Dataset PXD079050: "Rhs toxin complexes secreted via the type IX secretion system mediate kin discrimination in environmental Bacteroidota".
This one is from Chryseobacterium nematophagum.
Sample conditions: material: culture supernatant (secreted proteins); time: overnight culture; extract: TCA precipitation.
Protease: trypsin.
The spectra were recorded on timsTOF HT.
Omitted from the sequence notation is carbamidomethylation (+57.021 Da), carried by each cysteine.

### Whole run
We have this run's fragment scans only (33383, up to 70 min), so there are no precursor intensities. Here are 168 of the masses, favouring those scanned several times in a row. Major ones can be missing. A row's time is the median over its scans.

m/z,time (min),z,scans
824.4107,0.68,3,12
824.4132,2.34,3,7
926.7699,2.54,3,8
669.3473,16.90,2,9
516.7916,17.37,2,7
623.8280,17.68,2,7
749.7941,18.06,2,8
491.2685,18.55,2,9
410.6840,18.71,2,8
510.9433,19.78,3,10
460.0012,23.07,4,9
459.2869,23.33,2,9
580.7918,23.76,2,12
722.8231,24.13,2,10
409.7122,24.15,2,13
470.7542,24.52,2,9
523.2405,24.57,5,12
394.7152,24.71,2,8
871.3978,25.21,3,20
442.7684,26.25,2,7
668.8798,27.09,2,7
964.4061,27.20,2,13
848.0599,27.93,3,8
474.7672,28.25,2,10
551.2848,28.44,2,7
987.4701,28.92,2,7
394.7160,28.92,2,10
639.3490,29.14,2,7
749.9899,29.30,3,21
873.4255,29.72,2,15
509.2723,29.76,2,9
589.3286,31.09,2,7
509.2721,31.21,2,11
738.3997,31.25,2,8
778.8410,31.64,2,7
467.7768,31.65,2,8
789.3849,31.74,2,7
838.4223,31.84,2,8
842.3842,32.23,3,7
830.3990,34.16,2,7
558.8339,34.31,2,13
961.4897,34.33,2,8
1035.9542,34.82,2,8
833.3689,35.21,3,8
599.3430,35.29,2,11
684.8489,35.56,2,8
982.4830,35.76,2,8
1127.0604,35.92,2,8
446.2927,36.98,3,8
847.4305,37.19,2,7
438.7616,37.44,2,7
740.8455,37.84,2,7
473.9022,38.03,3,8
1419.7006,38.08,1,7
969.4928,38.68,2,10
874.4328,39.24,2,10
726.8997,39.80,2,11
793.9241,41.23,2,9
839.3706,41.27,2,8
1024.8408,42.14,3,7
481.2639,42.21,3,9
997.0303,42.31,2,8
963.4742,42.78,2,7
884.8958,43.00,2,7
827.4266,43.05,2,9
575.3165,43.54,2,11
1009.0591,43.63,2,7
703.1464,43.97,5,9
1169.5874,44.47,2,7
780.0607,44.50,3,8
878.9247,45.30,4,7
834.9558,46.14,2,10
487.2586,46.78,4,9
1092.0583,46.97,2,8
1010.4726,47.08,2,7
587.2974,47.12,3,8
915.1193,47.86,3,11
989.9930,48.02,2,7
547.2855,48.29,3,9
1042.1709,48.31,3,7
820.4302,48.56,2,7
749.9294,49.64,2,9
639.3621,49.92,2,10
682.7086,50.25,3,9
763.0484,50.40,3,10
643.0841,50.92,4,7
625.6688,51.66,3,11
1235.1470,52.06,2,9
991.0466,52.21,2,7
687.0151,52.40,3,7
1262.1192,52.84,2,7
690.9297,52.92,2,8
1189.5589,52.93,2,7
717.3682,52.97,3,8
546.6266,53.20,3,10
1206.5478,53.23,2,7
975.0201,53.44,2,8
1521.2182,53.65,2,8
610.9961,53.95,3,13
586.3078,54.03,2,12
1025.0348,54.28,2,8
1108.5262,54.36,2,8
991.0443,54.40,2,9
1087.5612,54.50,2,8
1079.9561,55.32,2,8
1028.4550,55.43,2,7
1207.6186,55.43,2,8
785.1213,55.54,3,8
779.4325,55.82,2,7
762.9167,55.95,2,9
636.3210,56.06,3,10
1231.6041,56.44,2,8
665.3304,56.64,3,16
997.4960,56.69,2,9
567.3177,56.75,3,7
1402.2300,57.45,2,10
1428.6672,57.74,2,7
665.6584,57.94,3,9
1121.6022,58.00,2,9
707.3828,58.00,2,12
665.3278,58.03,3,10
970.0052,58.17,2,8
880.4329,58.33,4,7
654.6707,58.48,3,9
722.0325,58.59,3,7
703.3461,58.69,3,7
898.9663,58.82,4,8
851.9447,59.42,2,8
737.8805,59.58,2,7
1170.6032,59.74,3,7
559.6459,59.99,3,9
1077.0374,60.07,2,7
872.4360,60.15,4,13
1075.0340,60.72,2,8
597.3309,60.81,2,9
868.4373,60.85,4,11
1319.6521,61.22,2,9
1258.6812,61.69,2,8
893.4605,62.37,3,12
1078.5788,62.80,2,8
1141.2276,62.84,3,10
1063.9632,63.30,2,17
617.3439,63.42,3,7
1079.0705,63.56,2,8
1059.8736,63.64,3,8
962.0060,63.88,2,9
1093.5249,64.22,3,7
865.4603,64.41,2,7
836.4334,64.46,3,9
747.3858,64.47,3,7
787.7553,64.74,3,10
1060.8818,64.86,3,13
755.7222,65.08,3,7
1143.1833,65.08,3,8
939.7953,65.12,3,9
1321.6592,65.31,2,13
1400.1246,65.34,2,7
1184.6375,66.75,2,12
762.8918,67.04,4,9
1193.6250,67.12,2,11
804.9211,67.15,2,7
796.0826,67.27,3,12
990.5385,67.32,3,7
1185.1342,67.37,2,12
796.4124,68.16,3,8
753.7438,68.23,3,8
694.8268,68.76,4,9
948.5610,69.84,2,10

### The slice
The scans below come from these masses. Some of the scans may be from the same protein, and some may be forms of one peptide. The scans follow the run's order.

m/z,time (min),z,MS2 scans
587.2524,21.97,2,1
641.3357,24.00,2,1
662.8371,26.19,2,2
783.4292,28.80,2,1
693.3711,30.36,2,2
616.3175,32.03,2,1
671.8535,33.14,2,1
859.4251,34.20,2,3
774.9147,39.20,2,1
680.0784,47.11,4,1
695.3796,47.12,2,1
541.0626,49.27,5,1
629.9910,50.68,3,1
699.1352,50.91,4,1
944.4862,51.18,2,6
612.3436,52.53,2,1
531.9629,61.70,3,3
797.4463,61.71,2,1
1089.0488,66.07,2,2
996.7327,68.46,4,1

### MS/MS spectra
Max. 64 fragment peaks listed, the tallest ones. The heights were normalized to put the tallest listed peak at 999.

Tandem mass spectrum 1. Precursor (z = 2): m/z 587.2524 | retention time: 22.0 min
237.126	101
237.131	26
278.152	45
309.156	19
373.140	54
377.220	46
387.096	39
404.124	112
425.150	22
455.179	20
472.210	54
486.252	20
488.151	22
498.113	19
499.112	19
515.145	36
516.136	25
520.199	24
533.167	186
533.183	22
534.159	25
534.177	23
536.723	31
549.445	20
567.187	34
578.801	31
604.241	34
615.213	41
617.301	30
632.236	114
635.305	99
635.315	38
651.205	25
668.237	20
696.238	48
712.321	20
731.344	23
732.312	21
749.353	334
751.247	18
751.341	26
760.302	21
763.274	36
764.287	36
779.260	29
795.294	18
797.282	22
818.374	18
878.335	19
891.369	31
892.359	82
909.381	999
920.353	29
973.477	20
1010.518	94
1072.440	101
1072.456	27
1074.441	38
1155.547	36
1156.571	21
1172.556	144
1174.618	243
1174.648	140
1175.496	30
Best match: TYCNEEVMK, probability 99%
From: inorganic diphosphatase (D1632_10190, A0A3M7LB11)
Annotation: 909.381: y7+ | 749.353: y6+ | 533.167: int. CNEE | 404.124: int. CNE | 237.126: a2+ | 1072.440: y8+ | 635.305: y5+ | 892.359: y7-NH3+ | 377.220: y3+ | 278.152: y2+ | 567.187: int. YCNE | 536.723: y8++ | 891.369: y7-H2O+ | 617.301: y5-H2O+ | 779.260: b6-H2O+ | 651.205: b5-NH3+ | 731.344: y6-H2O+ | 425.150: b3+ | 797.282: b6+ | 732.312: y6-NH3+ | 668.237: b5+ | 309.156: y5-H2O++ | 878.335: b7-H2O+

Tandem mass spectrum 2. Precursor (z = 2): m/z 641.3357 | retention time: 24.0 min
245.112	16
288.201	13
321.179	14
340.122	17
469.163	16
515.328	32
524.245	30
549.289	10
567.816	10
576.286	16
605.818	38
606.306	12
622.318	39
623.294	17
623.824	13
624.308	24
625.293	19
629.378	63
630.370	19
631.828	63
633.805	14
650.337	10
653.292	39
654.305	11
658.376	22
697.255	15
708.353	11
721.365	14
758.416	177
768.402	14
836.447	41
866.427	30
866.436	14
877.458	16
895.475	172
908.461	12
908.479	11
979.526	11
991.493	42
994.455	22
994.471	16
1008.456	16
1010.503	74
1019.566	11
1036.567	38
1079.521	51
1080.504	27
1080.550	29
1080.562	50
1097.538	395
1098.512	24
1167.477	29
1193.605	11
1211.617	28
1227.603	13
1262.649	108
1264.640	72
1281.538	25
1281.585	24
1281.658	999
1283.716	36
Best match: AISDHENNLIR, probability 99%
From: Methylmalonyl-CoA mutase (D1632_11880, A0A3M7L6F6)
Annotation: 1281.658: precursor+ | 1097.538: y9+ | 758.416: y6+ | 895.475: y7+ | 1010.503: y8+ | 629.378: y5+ | 1079.521: y9-H2O+ | 653.292: b6+ | 605.818: y10++ | 515.328: y4+ | 524.245: b5+ | 1080.504: y9-NH3+ | 994.455: b9+ | 625.293: a6+ | 877.458: y7-H2O+ | 288.201: y2+ | 1193.605: y10-NH3+

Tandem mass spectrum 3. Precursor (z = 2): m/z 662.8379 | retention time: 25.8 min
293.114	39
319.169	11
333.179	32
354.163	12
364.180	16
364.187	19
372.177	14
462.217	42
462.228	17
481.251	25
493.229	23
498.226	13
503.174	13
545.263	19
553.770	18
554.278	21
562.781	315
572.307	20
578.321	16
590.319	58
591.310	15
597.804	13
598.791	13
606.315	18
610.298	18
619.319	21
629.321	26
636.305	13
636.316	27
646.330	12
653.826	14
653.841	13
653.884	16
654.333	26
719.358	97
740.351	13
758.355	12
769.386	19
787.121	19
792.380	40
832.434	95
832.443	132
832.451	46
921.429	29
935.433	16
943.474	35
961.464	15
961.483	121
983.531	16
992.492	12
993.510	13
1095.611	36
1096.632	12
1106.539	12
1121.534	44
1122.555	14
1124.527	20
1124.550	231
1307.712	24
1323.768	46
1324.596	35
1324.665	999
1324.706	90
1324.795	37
Best match: SIYELEKEEGK, probability 99%
From: Lipoprotein (D1632_01040, A0A3M7LCV5)
Annotation: 1324.665: precursor+ | 562.781: y9++ | 1124.550: y9+ | 832.443: y7+ | 961.483: y8+ | 719.358: y6+ | 590.319: y5+ | 1121.534: b9+ | 462.217: y4+ | 943.474: y8-H2O+ | 333.179: y3+ | 481.251: y8++ | 493.229: b4+ | 619.319: y10++ | 572.307: y5-H2O+ | 364.187: b3+ | 606.315: b5+ | 553.770: y9-H2O++ | 578.321: a5+ | 372.177: int. ELE | 653.826: precursor-H2O++ | 354.163: int. ELE-H2O | 1106.539: y9-H2O+ | 992.492: b8+

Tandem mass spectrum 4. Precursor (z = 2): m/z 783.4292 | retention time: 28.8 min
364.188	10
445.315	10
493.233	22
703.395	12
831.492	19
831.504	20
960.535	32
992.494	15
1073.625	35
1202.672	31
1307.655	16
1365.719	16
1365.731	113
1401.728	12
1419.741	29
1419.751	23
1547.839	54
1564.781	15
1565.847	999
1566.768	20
Compared with scan 3, this peptide measures about 241.18 Da heavier. The peaks in common include scan 3's b3+, b4+ and b8+. Shifted by that mass: scan 3's y4+ to 703.395 (y6+ here), y5+ to 831.492 (y7+ here), y6+ to 960.535 (y8+ here), y7+ to 1073.625 (y9+ here), y8+ to 1202.672 (y10+ here).
Best match: SIYELEKEEGKLK, probability 99%
From: Lipoprotein (D1632_01040, A0A3M7LCV5)
Annotation: 1565.847: precursor+ | 1365.731: y11+ | 1073.625: y9+ | 960.535: y8+ | 1202.672: y10+ | 1419.741: b12+ | 493.233: b4+ | 831.492: y7+ | 992.494: b8+ | 703.395: y6+ | 1401.728: b12-H2O+ | 364.188: b3+ | 445.315: y4+

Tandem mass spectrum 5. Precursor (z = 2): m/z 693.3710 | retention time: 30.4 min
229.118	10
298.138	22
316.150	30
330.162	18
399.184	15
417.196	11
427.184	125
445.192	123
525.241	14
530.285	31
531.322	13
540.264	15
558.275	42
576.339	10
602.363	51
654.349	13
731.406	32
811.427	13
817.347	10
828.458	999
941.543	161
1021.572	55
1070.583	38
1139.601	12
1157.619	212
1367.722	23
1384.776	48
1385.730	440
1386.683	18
Best match: DISELPEAEVKR, probability 99%
From: inorganic diphosphatase (D1632_10190, A0A3M7LB11)
Annotation: 828.458: y7+ | 1385.730: precursor+ | 1157.619: y10+ | 941.543: y8+ | 427.184: b4-H2O+ | 445.192: b4+ | 602.363: y5+ | 558.275: b5+ | 1070.583: y9+ | 731.406: y6+ | 530.285: a5+ | 316.150: b3+ | 298.138: b3-H2O+ | 540.264: b5-H2O+ | 811.427: y7-NH3+ | 654.349: int. PEAEVK | 531.322: y4+ | 1139.601: y10-H2O+ | 417.196: a4+ | 229.118: b2+

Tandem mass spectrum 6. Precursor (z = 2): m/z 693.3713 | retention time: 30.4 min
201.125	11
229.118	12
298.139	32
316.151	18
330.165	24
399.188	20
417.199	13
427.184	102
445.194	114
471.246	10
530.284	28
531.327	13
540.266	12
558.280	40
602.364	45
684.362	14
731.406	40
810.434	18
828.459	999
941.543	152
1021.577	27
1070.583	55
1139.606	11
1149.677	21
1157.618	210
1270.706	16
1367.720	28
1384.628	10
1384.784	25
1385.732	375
Same precursor as scan 5 and at about the same time. Recurring here: that scan's b5+, y4+, y5+, y6+, y7+, y8+, y9+ and y10+.
Best match: DISELPEAEVKR, probability 99%
From: inorganic diphosphatase (D1632_10190, A0A3M7LB11)
Annotation: 828.459: y7+ | 1385.732: precursor+ | 1157.618: y10+ | 941.543: y8+ | 445.194: b4+ | 427.184: b4-H2O+ | 1070.583: y9+ | 602.364: y5+ | 558.280: b5+ | 731.406: y6+ | 298.139: b3-H2O+ | 530.284: a5+ | 330.165: int. ISE | 316.151: b3+ | 1270.706: y11+ | 684.362: precursor-H2O++ | 417.199: a4+ | 531.327: y4+ | 540.266: b5-H2O+ | 229.118: b2+ | 201.125: a2+ | 1139.606: y10-H2O+

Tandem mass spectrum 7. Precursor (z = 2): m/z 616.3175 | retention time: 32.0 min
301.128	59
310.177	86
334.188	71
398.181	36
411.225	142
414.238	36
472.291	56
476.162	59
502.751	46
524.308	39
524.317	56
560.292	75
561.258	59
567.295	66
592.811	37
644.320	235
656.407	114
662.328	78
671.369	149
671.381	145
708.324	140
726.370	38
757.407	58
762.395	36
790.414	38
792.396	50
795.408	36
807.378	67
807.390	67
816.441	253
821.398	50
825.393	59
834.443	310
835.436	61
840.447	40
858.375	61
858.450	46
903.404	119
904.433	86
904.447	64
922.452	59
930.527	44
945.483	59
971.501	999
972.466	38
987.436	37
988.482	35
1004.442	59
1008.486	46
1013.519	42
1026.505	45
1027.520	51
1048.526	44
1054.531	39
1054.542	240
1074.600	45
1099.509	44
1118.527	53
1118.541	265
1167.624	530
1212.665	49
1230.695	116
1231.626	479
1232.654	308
Best match: LM[Oxidation]HYFLTYK, probability 99%
From: inorganic diphosphatase (D1632_10190, A0A3M7LB11)
Annotation: 971.501: y7+ | 1231.626: precursor+ | 834.443: y6+ | 816.441: y6-H2O+ | 1054.542: y8-CH4SO+ | 644.320: b5-CH4SO+ | 671.381: y5+ | 411.225: y3+ | 708.324: b5+ | 904.433: b7-H2O+ | 310.177: y2+ | 334.188: b3-CH4SO+ | 922.452: b7+ | 561.258: b4+ | 757.407: b6-CH4SO+ | 1118.527: y8+ | 821.398: b6+ | 858.450: b7-CH4SO+ | 524.308: y4+ | 398.181: b3+

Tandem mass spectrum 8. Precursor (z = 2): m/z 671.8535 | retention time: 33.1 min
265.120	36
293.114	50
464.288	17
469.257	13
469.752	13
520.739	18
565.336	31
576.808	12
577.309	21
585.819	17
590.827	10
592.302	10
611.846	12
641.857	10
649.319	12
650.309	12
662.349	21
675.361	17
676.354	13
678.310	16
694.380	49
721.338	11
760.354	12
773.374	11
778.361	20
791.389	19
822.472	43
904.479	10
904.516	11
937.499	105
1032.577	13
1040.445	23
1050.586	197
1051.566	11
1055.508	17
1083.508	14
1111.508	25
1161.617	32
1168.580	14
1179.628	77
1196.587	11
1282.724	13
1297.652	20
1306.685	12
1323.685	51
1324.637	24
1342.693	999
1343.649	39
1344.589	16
Best match: YEIDKETGFLK, probability 99%
From: inorganic diphosphatase (D1632_10190, A0A3M7LB11)
Annotation: 1342.693: precursor+ | 1050.586: y9+ | 937.499: y8+ | 1179.628: y10+ | 293.114: b2+ | 694.380: y6+ | 822.472: y7+ | 265.120: a2+ | 1161.617: y10-H2O+ | 565.336: y5+ | 778.361: b6+ | 1055.508: a9+ | 464.288: y4+ | 1083.508: b9+ | 1032.577: y9-H2O+ | 469.257: y8++ | 649.319: b5+ | 760.354: b6-H2O+ | 1196.587: b10+

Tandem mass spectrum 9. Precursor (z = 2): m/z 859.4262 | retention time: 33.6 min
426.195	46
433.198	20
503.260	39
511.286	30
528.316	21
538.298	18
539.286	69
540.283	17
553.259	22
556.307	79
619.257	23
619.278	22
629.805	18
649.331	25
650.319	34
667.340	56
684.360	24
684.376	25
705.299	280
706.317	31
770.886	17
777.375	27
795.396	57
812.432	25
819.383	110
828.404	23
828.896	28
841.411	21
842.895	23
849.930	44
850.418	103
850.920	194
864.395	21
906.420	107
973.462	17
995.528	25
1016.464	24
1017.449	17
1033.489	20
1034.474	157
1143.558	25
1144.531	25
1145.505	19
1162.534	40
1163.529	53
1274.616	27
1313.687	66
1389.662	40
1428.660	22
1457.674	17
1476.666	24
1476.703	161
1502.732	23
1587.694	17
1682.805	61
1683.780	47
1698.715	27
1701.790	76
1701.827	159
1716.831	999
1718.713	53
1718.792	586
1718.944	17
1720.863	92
Best match: unassigned

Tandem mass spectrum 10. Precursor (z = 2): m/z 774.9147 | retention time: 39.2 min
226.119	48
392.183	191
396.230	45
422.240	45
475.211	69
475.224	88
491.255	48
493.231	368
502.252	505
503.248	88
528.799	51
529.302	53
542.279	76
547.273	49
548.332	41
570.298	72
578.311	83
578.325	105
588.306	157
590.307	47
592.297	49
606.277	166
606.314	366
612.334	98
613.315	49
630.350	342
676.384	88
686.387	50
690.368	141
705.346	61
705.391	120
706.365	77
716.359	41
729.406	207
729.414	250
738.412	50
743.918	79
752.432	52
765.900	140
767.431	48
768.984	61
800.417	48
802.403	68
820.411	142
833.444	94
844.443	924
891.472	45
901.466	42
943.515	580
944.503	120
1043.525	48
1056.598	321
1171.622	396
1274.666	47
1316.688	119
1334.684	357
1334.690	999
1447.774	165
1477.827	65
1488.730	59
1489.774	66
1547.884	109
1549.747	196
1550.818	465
Best match: TLYDLVDVKPEEK, probability 99%
From: Tetratricopeptide repeat protein (D1632_02080, A0A3M7LDF0)
Annotation: 844.443: y7+ | 943.515: y8+ | 502.252: y4+ | 1171.622: y10+ | 493.231: b4+ | 606.314: b5+ | 1334.684: y11+ | 630.350: y5+ | 1056.598: y9+ | 729.414: y6+ | 392.183: int. LYD | 1447.774: y12+ | 588.306: b5-H2O+ | 820.411: b7+ | 765.900: precursor-H2O++ | 705.391: b6+ | 1316.688: y11-H2O+ | 612.334: y5-H2O+ | 475.224: b4-H2O+ | 802.403: b7-H2O+ | 529.302: y9++ M+1 | 528.799: y9++ | 613.315: y5-NH3+ | 491.255: int. YDLV | 901.466: b8-H2O+

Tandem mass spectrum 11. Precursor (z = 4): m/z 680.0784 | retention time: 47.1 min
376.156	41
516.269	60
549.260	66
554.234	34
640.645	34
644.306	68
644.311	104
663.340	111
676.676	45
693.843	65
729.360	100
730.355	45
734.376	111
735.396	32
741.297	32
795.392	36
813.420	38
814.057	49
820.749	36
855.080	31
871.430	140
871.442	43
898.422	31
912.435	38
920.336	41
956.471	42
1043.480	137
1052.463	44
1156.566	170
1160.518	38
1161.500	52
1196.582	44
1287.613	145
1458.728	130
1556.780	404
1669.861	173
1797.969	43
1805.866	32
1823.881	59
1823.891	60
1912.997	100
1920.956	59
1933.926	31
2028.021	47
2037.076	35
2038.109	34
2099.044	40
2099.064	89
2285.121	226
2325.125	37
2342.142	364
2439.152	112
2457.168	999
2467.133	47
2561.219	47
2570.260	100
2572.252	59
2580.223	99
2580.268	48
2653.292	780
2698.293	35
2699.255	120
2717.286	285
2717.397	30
Best match: M[Oxidation]IDGGEADDKIVAVMIGDHAFGHFR, probability 99%
From: inorganic diphosphatase (D1632_10190, A0A3M7LB11)
Annotation: 2457.168: y23+ | 1556.780: y14+ | 2342.142: y22+ | 2717.286: precursor+ | 2285.121: y21+ | 1669.861: y15+ | 1156.566: y10+ | 1287.613: y11+ | 871.430: y7+ | 1043.480: y9+ | 2439.152: y23-H2O+ | 663.340: y5+ | 734.376: y6+ | 729.360: y13++ | 1912.997: y17+ | 2570.260: y24+ | 644.306: y11++ | 693.843: y12++ | 516.269: y4+ | 1161.500: b11+ | 2028.021: y18+ | 676.676: y18+++ | 1196.582: b12-CH4SO+ | 1797.969: y16+ | 376.156: b3+ | 920.336: b9+ | 2099.044: y19+ | 2325.125: y22-NH3+

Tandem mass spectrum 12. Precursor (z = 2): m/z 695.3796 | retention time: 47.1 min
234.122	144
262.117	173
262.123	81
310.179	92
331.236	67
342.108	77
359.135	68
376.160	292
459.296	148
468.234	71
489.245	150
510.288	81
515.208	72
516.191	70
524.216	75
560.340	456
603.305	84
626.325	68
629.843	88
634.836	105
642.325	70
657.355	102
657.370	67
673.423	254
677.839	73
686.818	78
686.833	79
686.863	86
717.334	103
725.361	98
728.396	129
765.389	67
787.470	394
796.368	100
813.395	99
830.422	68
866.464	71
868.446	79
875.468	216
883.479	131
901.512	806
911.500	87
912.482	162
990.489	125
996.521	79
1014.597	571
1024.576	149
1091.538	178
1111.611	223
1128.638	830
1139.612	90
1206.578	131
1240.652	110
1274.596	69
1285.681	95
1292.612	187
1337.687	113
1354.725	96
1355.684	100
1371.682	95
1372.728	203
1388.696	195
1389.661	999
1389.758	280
Best match: NFNLNNITQAIK, probability 99%
From: Lipoprotein (D1632_01040, A0A3M7LCV5)
Annotation: 1128.638: y10+ | 901.512: y8+ | 1014.597: y9+ | 560.340: y5+ | 787.470: y7+ | 376.160: b3+ | 1389.758: precursor+ | 673.423: y6+ | 1111.611: y10-NH3+ | 262.117: b2+ | 489.245: b4+ | 459.296: y4+ | 234.122: a2+ | 717.334: b6+ | 813.395: b7-NH3+ | 629.843: y11-NH3++ | 686.863: precursor-NH3++ | 830.422: b7+ | 359.135: b3-NH3+ | 331.236: y3+

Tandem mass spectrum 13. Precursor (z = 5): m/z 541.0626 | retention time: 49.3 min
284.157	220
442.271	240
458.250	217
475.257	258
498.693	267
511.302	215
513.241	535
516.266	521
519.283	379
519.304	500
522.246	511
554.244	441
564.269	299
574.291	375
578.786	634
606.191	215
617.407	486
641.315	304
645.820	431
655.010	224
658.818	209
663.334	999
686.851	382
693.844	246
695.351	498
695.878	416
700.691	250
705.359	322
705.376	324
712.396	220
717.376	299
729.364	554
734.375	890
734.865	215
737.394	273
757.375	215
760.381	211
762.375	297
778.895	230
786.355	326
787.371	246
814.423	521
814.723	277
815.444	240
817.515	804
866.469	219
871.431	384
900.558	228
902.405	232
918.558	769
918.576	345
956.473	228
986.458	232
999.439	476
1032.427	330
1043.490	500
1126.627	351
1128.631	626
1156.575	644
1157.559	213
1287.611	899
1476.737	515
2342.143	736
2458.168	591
Compared with scan 11, the neutral mass is about 16.01 Da lighter. Shared peaks include that scan's y6+, y7+, y9+, y10+, y11+, y12++, y13++ and y22+.
Best match: MIDGGEADDKIVAVMIGDHAFGHFR, probability 99%
From: inorganic diphosphatase (D1632_10190, A0A3M7LB11)
Annotation: 663.334: y5+ | 1287.611: y11+ | 734.375: y6+ | 2342.143: y22+ | 1156.575: y10+ | 578.786: y10++ | 729.364: y13++ | 513.241: y9-H2O++ | 516.266: y4+ | 522.246: y9++ | 1043.490: y9+ | 871.431: y7+ | 1032.427: b10+ | 762.375: y21+++ | 693.844: y12++ | 986.458: y8+ | 778.895: y14++

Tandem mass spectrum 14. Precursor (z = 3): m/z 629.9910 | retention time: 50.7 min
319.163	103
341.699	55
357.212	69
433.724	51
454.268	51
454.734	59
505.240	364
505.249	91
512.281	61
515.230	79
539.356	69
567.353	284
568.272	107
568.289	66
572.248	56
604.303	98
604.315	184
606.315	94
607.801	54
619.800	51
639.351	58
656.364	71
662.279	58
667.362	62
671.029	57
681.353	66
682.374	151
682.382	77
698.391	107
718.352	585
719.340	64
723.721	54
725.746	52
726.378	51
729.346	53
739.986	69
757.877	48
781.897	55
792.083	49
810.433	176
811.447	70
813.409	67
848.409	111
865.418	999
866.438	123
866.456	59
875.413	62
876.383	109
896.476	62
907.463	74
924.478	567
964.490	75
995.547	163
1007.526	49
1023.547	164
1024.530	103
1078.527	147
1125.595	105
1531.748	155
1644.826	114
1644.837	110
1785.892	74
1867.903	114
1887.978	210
Best match: DKLPIDQNVFNVWDGK, probability 99%
From: Lipoprotein (D1632_01040, A0A3M7LCV5)
Annotation: 865.418: y7+ | 718.352: y6+ | 924.478: b8+ | 505.240: y4+ | 567.353: b5+ | 810.433: b7+ | 1023.547: b9+ | 995.547: a9+ | 1531.748: y13+ | 682.374: b6+ | 1078.527: y9+ | 848.409: y7-NH3+ | 1644.837: y14+ | 568.272: int. PIDQN | 319.163: y3+ | 604.303: y5+ | 964.490: y8+ | 907.463: b8-NH3+ | 357.212: b3+ | 539.356: a5+ | 512.281: b9++ | 341.699: b6++ | 454.268: b4+ | 757.877: y13-NH3++

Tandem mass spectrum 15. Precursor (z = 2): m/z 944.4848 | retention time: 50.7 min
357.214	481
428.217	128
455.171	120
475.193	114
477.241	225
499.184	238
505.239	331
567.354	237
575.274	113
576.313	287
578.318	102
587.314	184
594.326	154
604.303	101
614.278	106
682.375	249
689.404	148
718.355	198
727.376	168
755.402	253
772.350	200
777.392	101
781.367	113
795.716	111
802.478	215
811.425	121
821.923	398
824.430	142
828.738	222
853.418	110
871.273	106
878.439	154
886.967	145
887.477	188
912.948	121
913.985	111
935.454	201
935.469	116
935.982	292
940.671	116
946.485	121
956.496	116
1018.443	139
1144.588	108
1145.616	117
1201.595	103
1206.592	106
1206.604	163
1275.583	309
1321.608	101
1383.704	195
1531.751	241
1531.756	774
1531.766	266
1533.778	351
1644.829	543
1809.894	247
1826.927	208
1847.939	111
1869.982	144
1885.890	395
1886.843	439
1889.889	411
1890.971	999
The same neutral mass as scan 14, at another charge and at about the same time. Shared peaks include scan 14's b3+, b5+, b6+, y4+, y5+, y6+, y13+ and y14+.
Best match: DKLPIDQNVFNVWDGK, probability 99%
From: Lipoprotein (D1632_01040, A0A3M7LCV5)
Annotation: 1531.756: y13+ | 1644.829: y14+ | 357.214: b3+ | 505.239: y4+ | 935.982: precursor-NH3++ | 682.375: b6+ | 567.354: b5+ | 718.355: y6+ | 1383.704: b12+ | 886.967: y15++ | 946.485: y8-H2O+ | 935.469: precursor-H2O++ | 1206.592: y10+ | 1321.608: y11+ | 604.303: y5+

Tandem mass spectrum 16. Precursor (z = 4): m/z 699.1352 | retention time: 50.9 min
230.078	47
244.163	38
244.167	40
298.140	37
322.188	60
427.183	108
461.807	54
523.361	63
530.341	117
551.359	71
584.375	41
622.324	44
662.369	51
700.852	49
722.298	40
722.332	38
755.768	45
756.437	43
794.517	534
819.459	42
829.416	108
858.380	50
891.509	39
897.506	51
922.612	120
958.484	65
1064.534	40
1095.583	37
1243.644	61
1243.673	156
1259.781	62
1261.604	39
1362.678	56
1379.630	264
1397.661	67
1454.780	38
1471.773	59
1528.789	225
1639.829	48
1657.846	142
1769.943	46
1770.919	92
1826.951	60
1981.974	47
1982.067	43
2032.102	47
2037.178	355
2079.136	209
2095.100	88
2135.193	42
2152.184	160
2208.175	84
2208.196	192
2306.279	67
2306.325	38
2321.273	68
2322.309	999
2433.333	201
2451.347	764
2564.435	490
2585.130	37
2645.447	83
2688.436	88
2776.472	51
Best match: DNLEGIDVRPFYDSIHKPLINLPK, probability 99%
From: Methylmalonyl-CoA mutase (D1632_11880, A0A3M7L6F6)
Annotation: 2322.309: y20+ | 2451.347: y21+ | 794.517: y7+ | 2564.435: y22+ | 2037.178: y17+ | 2433.333: y21-H2O+ | 2152.184: y18+ | 922.612: y8+ | 530.341: y9++ | 551.359: int. PLINL | 1259.781: y11+ | 461.807: y8++ | 230.078: b2+ | 1981.974: b17-H2O+ | 755.768: y19+++ | 2135.193: y18-NH3+ | 584.375: y5+ | 244.167: y2+ | 891.509: y15++

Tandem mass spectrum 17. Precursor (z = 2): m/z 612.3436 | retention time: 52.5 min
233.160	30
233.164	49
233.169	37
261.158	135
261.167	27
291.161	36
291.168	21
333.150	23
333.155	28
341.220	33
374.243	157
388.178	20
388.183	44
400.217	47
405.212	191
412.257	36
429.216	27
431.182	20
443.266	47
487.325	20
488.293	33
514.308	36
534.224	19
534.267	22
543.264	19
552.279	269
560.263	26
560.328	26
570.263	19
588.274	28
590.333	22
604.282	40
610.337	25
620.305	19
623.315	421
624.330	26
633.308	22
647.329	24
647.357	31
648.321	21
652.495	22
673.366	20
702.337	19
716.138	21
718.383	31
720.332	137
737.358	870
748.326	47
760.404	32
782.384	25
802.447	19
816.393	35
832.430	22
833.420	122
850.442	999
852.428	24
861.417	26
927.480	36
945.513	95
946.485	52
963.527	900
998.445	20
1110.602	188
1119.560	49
Best match: LFLLNAFNSGK, probability 99%
From: Tetratricopeptide repeat protein (D1632_02080, A0A3M7LDF0)
Annotation: 850.442: y8+ | 963.527: y9+ | 737.358: y7+ | 623.315: y6+ | 552.279: y5+ | 405.212: y4+ | 1110.602: y10+ | 374.243: b3+ | 720.332: y7-NH3+ | 261.158: b2+ | 833.420: y8-NH3+ | 945.513: y9-H2O+ | 946.485: y9-NH3+ | 233.164: a2+ | 388.183: y4-NH3+ | 412.257: int. LLNA | 341.220: int. LLN | 333.155: int. NAF | 832.430: y8-H2O+ | 534.267: y5-H2O+ | 291.168: y3+ | 487.325: b4+ | 802.447: b7-NH3+

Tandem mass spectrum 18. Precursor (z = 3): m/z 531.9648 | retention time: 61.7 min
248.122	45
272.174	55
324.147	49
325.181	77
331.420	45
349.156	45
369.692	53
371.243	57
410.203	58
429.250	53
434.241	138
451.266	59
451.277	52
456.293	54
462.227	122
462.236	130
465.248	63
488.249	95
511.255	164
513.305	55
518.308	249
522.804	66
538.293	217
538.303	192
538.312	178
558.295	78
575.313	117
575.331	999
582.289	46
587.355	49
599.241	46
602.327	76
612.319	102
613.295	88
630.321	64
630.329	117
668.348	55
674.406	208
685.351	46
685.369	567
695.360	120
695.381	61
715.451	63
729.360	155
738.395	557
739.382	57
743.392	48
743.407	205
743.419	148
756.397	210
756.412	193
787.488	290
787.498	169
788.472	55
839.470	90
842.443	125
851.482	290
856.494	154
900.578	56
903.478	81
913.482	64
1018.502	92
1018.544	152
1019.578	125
Best match: FSNIIPALYGFVPR, probability 99%
From: inorganic diphosphatase (D1632_10190, A0A3M7LB11)
Annotation: 575.331: y5+ | 738.395: y6+ | 851.482: y7+ | 518.308: y4+ | 743.407: b7+ | 856.494: b8+ | 434.241: a4+ | 462.236: b4+ | 1019.578: y9+ | 575.313: b5+ | 839.470: b8-NH3+ | 558.295: b5-NH3+ | 371.243: y3+ | 272.174: y2+ | 349.156: b3+

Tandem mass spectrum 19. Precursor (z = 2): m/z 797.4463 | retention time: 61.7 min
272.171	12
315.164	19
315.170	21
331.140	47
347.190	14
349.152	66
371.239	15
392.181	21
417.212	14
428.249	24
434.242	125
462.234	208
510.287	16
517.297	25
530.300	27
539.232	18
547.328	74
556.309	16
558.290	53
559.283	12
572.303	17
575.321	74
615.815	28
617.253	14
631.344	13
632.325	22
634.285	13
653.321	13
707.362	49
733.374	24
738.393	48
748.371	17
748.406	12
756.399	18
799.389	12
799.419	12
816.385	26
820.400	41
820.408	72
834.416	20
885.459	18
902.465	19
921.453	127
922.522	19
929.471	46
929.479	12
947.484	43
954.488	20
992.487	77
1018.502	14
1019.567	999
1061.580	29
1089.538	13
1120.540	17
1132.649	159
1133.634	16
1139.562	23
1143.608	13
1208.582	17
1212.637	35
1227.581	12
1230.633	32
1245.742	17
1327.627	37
Same neutral mass as scan 18, at another charge and at about the same time. The peaks in common include scan 18's b3+, b4+, b5+, y2+, y3+ and y6+.
Best match: FSNIIPALYGFVPR, probability 99%
From: inorganic diphosphatase (D1632_10190, A0A3M7LB11)
Annotation: 1019.567: b9+ | 462.234: b4+ | 1132.649: y10+ | 434.242: a4+ | 575.321: b5+ | 349.152: b3+ | 558.290: b5-NH3+ | 738.393: y6+ | 331.140: b3-H2O+ | 428.249: int. SNII | 315.164: int. SNI | 922.522: y8+ | 1245.742: y11+ | 510.287: y9++ | 371.239: y3+ | 272.171: y2+
Probably co-isolated: IYDANGLSLLTSFATSTDVAEAK (3+, m/z 796.41): 347.190: y3+ | 392.181: b3+ | 517.297: y5+ | 632.325: y6+ | 634.285: b6+ | 733.374: y7+ | 820.400: y8+ | 921.453: y9+ | 947.484: b9+ | 992.487: y10+ | 1139.562: y11+

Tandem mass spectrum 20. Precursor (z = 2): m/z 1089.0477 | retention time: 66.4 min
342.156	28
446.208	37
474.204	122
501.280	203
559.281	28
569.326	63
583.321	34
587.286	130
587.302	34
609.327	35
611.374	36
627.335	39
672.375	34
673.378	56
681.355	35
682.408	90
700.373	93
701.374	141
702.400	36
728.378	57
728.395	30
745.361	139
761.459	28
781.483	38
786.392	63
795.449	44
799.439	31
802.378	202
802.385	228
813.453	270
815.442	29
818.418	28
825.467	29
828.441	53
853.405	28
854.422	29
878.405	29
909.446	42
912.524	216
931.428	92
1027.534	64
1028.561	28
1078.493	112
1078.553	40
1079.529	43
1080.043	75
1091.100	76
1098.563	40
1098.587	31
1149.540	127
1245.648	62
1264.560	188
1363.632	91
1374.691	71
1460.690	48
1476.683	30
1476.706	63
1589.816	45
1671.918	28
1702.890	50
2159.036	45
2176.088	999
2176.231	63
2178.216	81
Best match: no peptide assigned
Seems to contain ions of: MADGVLLLVDAFEGPM[Oxidation]PQTR (2+, m/z 1088.55): 474.204: b5+ | 501.280: y4+ | 587.286: b6+ | 700.373: b7+ | 745.361: y6+ | 802.385: y7+ | 813.453: b8+ | 912.524: b9+ | 931.428: y8+ | 1078.493: y9+ | 1098.587: b11+ | 1149.540: y10+ | 1245.648: b12+ | 1264.560: y11+ | 1363.632: y12+ | 1374.691: b13+ | 1476.706: y13+ | 1702.890: y15+

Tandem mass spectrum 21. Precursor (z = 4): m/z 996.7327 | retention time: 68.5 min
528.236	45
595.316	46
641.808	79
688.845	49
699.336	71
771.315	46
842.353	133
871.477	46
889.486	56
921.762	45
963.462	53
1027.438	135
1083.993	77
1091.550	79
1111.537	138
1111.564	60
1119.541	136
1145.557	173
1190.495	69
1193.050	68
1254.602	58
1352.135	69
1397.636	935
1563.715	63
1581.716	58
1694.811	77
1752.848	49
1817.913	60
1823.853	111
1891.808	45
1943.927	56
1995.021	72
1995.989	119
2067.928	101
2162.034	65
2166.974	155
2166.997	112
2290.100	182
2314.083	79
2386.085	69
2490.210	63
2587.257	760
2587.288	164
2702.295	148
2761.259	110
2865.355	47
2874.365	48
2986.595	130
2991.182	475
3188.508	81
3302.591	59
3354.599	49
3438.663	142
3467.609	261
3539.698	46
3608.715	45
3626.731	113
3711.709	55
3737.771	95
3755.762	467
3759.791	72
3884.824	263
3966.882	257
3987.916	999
Best match: VEESTHLVSHYDPSLEEDVFAFILDHNVEDLEQK, probability 99%
From: Methylmalonyl-CoA mutase (D1632_11880, A0A3M7L6F6)
Annotation: 1397.636: b12+ | 2587.257: y22+ | 3755.762: y32+ | 3884.824: y33+ | 3467.609: b30+ | 2290.100: y19+ | 1145.557: y19++ | 2166.974: b19+ | 2702.295: y23+ | 3438.663: y29+ | 1111.537: y9+ | 1119.541: b10+ | 3626.731: y31+ | 1823.853: b16+ | 2067.928: b18+ | 3737.771: y32-H2O+ | 3188.508: y27+ | 1091.550: a10+ | 641.808: b11++ | 2314.083: b20+ | 1083.993: b19++ | 1694.811: b15+ | 1193.050: b21++ | 1563.715: b14-H2O+ | 2490.210: y21+ | 1817.913: y15+ | 1581.716: b14+ | 2865.355: y24+ | 3539.698: y30+ | 528.236: b5-H2O+ | 3608.715: y31-H2O+

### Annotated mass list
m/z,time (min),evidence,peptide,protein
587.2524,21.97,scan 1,TYCNEEVMK,inorganic diphosphatase (A0A3M7LB11)
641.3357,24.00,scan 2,AISDHENNLIR,Methylmalonyl-CoA mutase (A0A3M7L6F6)
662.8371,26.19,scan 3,SIYELEKEEGK,Lipoprotein (A0A3M7LCV5)
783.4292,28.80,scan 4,SIYELEKEEGKLK,Lipoprotein (A0A3M7LCV5)
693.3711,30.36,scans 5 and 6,DISELPEAEVKR,inorganic diphosphatase (A0A3M7LB11)
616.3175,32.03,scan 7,LM[Oxidation]HYFLTYK,inorganic diphosphatase (A0A3M7LB11)
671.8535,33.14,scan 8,YEIDKETGFLK,inorganic diphosphatase (A0A3M7LB11)
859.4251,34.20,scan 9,not assigned,-
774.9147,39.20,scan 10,TLYDLVDVKPEEK,Tetratricopeptide repeat protein (A0A3M7LDF0)
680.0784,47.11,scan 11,M[Oxidation]IDGGEADDKIVAVMIGDHAFGHFR,inorganic diphosphatase (A0A3M7LB11)
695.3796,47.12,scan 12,NFNLNNITQAIK,Lipoprotein (A0A3M7LCV5)
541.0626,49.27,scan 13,MIDGGEADDKIVAVMIGDHAFGHFR,inorganic diphosphatase (A0A3M7LB11)
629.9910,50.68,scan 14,DKLPIDQNVFNVWDGK,Lipoprotein (A0A3M7LCV5)
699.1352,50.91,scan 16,DNLEGIDVRPFYDSIHKPLINLPK,Methylmalonyl-CoA mutase (A0A3M7L6F6)
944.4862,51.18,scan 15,DKLPIDQNVFNVWDGK,Lipoprotein (A0A3M7LCV5)
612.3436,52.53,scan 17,LFLLNAFNSGK,Tetratricopeptide repeat protein (A0A3M7LDF0)
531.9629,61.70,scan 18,FSNIIPALYGFVPR,inorganic diphosphatase (A0A3M7LB11)
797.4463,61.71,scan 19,FSNIIPALYGFVPR,inorganic diphosphatase (A0A3M7LB11)
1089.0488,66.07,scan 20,not assigned,-
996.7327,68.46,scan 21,VEESTHLVSHYDPSLEEDVFAFILDHNVEDLEQK,Methylmalonyl-CoA mutase (A0A3M7L6F6)

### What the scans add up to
- Scans 1, 5, 6, 7, 8, 11, 13, 18 and 19: 6 peptides of inorganic diphosphatase (D1632_10190, A0A3M7LB11). These scans cover residues 37-47, 54-76 and 121-166 of its 203 residues.
- Scans 2, 16 and 21: 3 peptides of Methylmalonyl-CoA mutase (D1632_11880, A0A3M7L6F6). These scans cover residues 31-88 and 229-239 of its 389 residues.
- Scans 3, 4, 12, 14 and 15: 4 peptides of Lipoprotein (D1632_01040, A0A3M7LCV5). These scans cover residues 72-84, 133-148 and 156-167 of its 249 residues.
- Scans 10 and 17: 2 peptides of Tetratricopeptide repeat protein (D1632_02080, A0A3M7LDF0). These scans cover residues 632-644 and 739-749 of its 842 residues.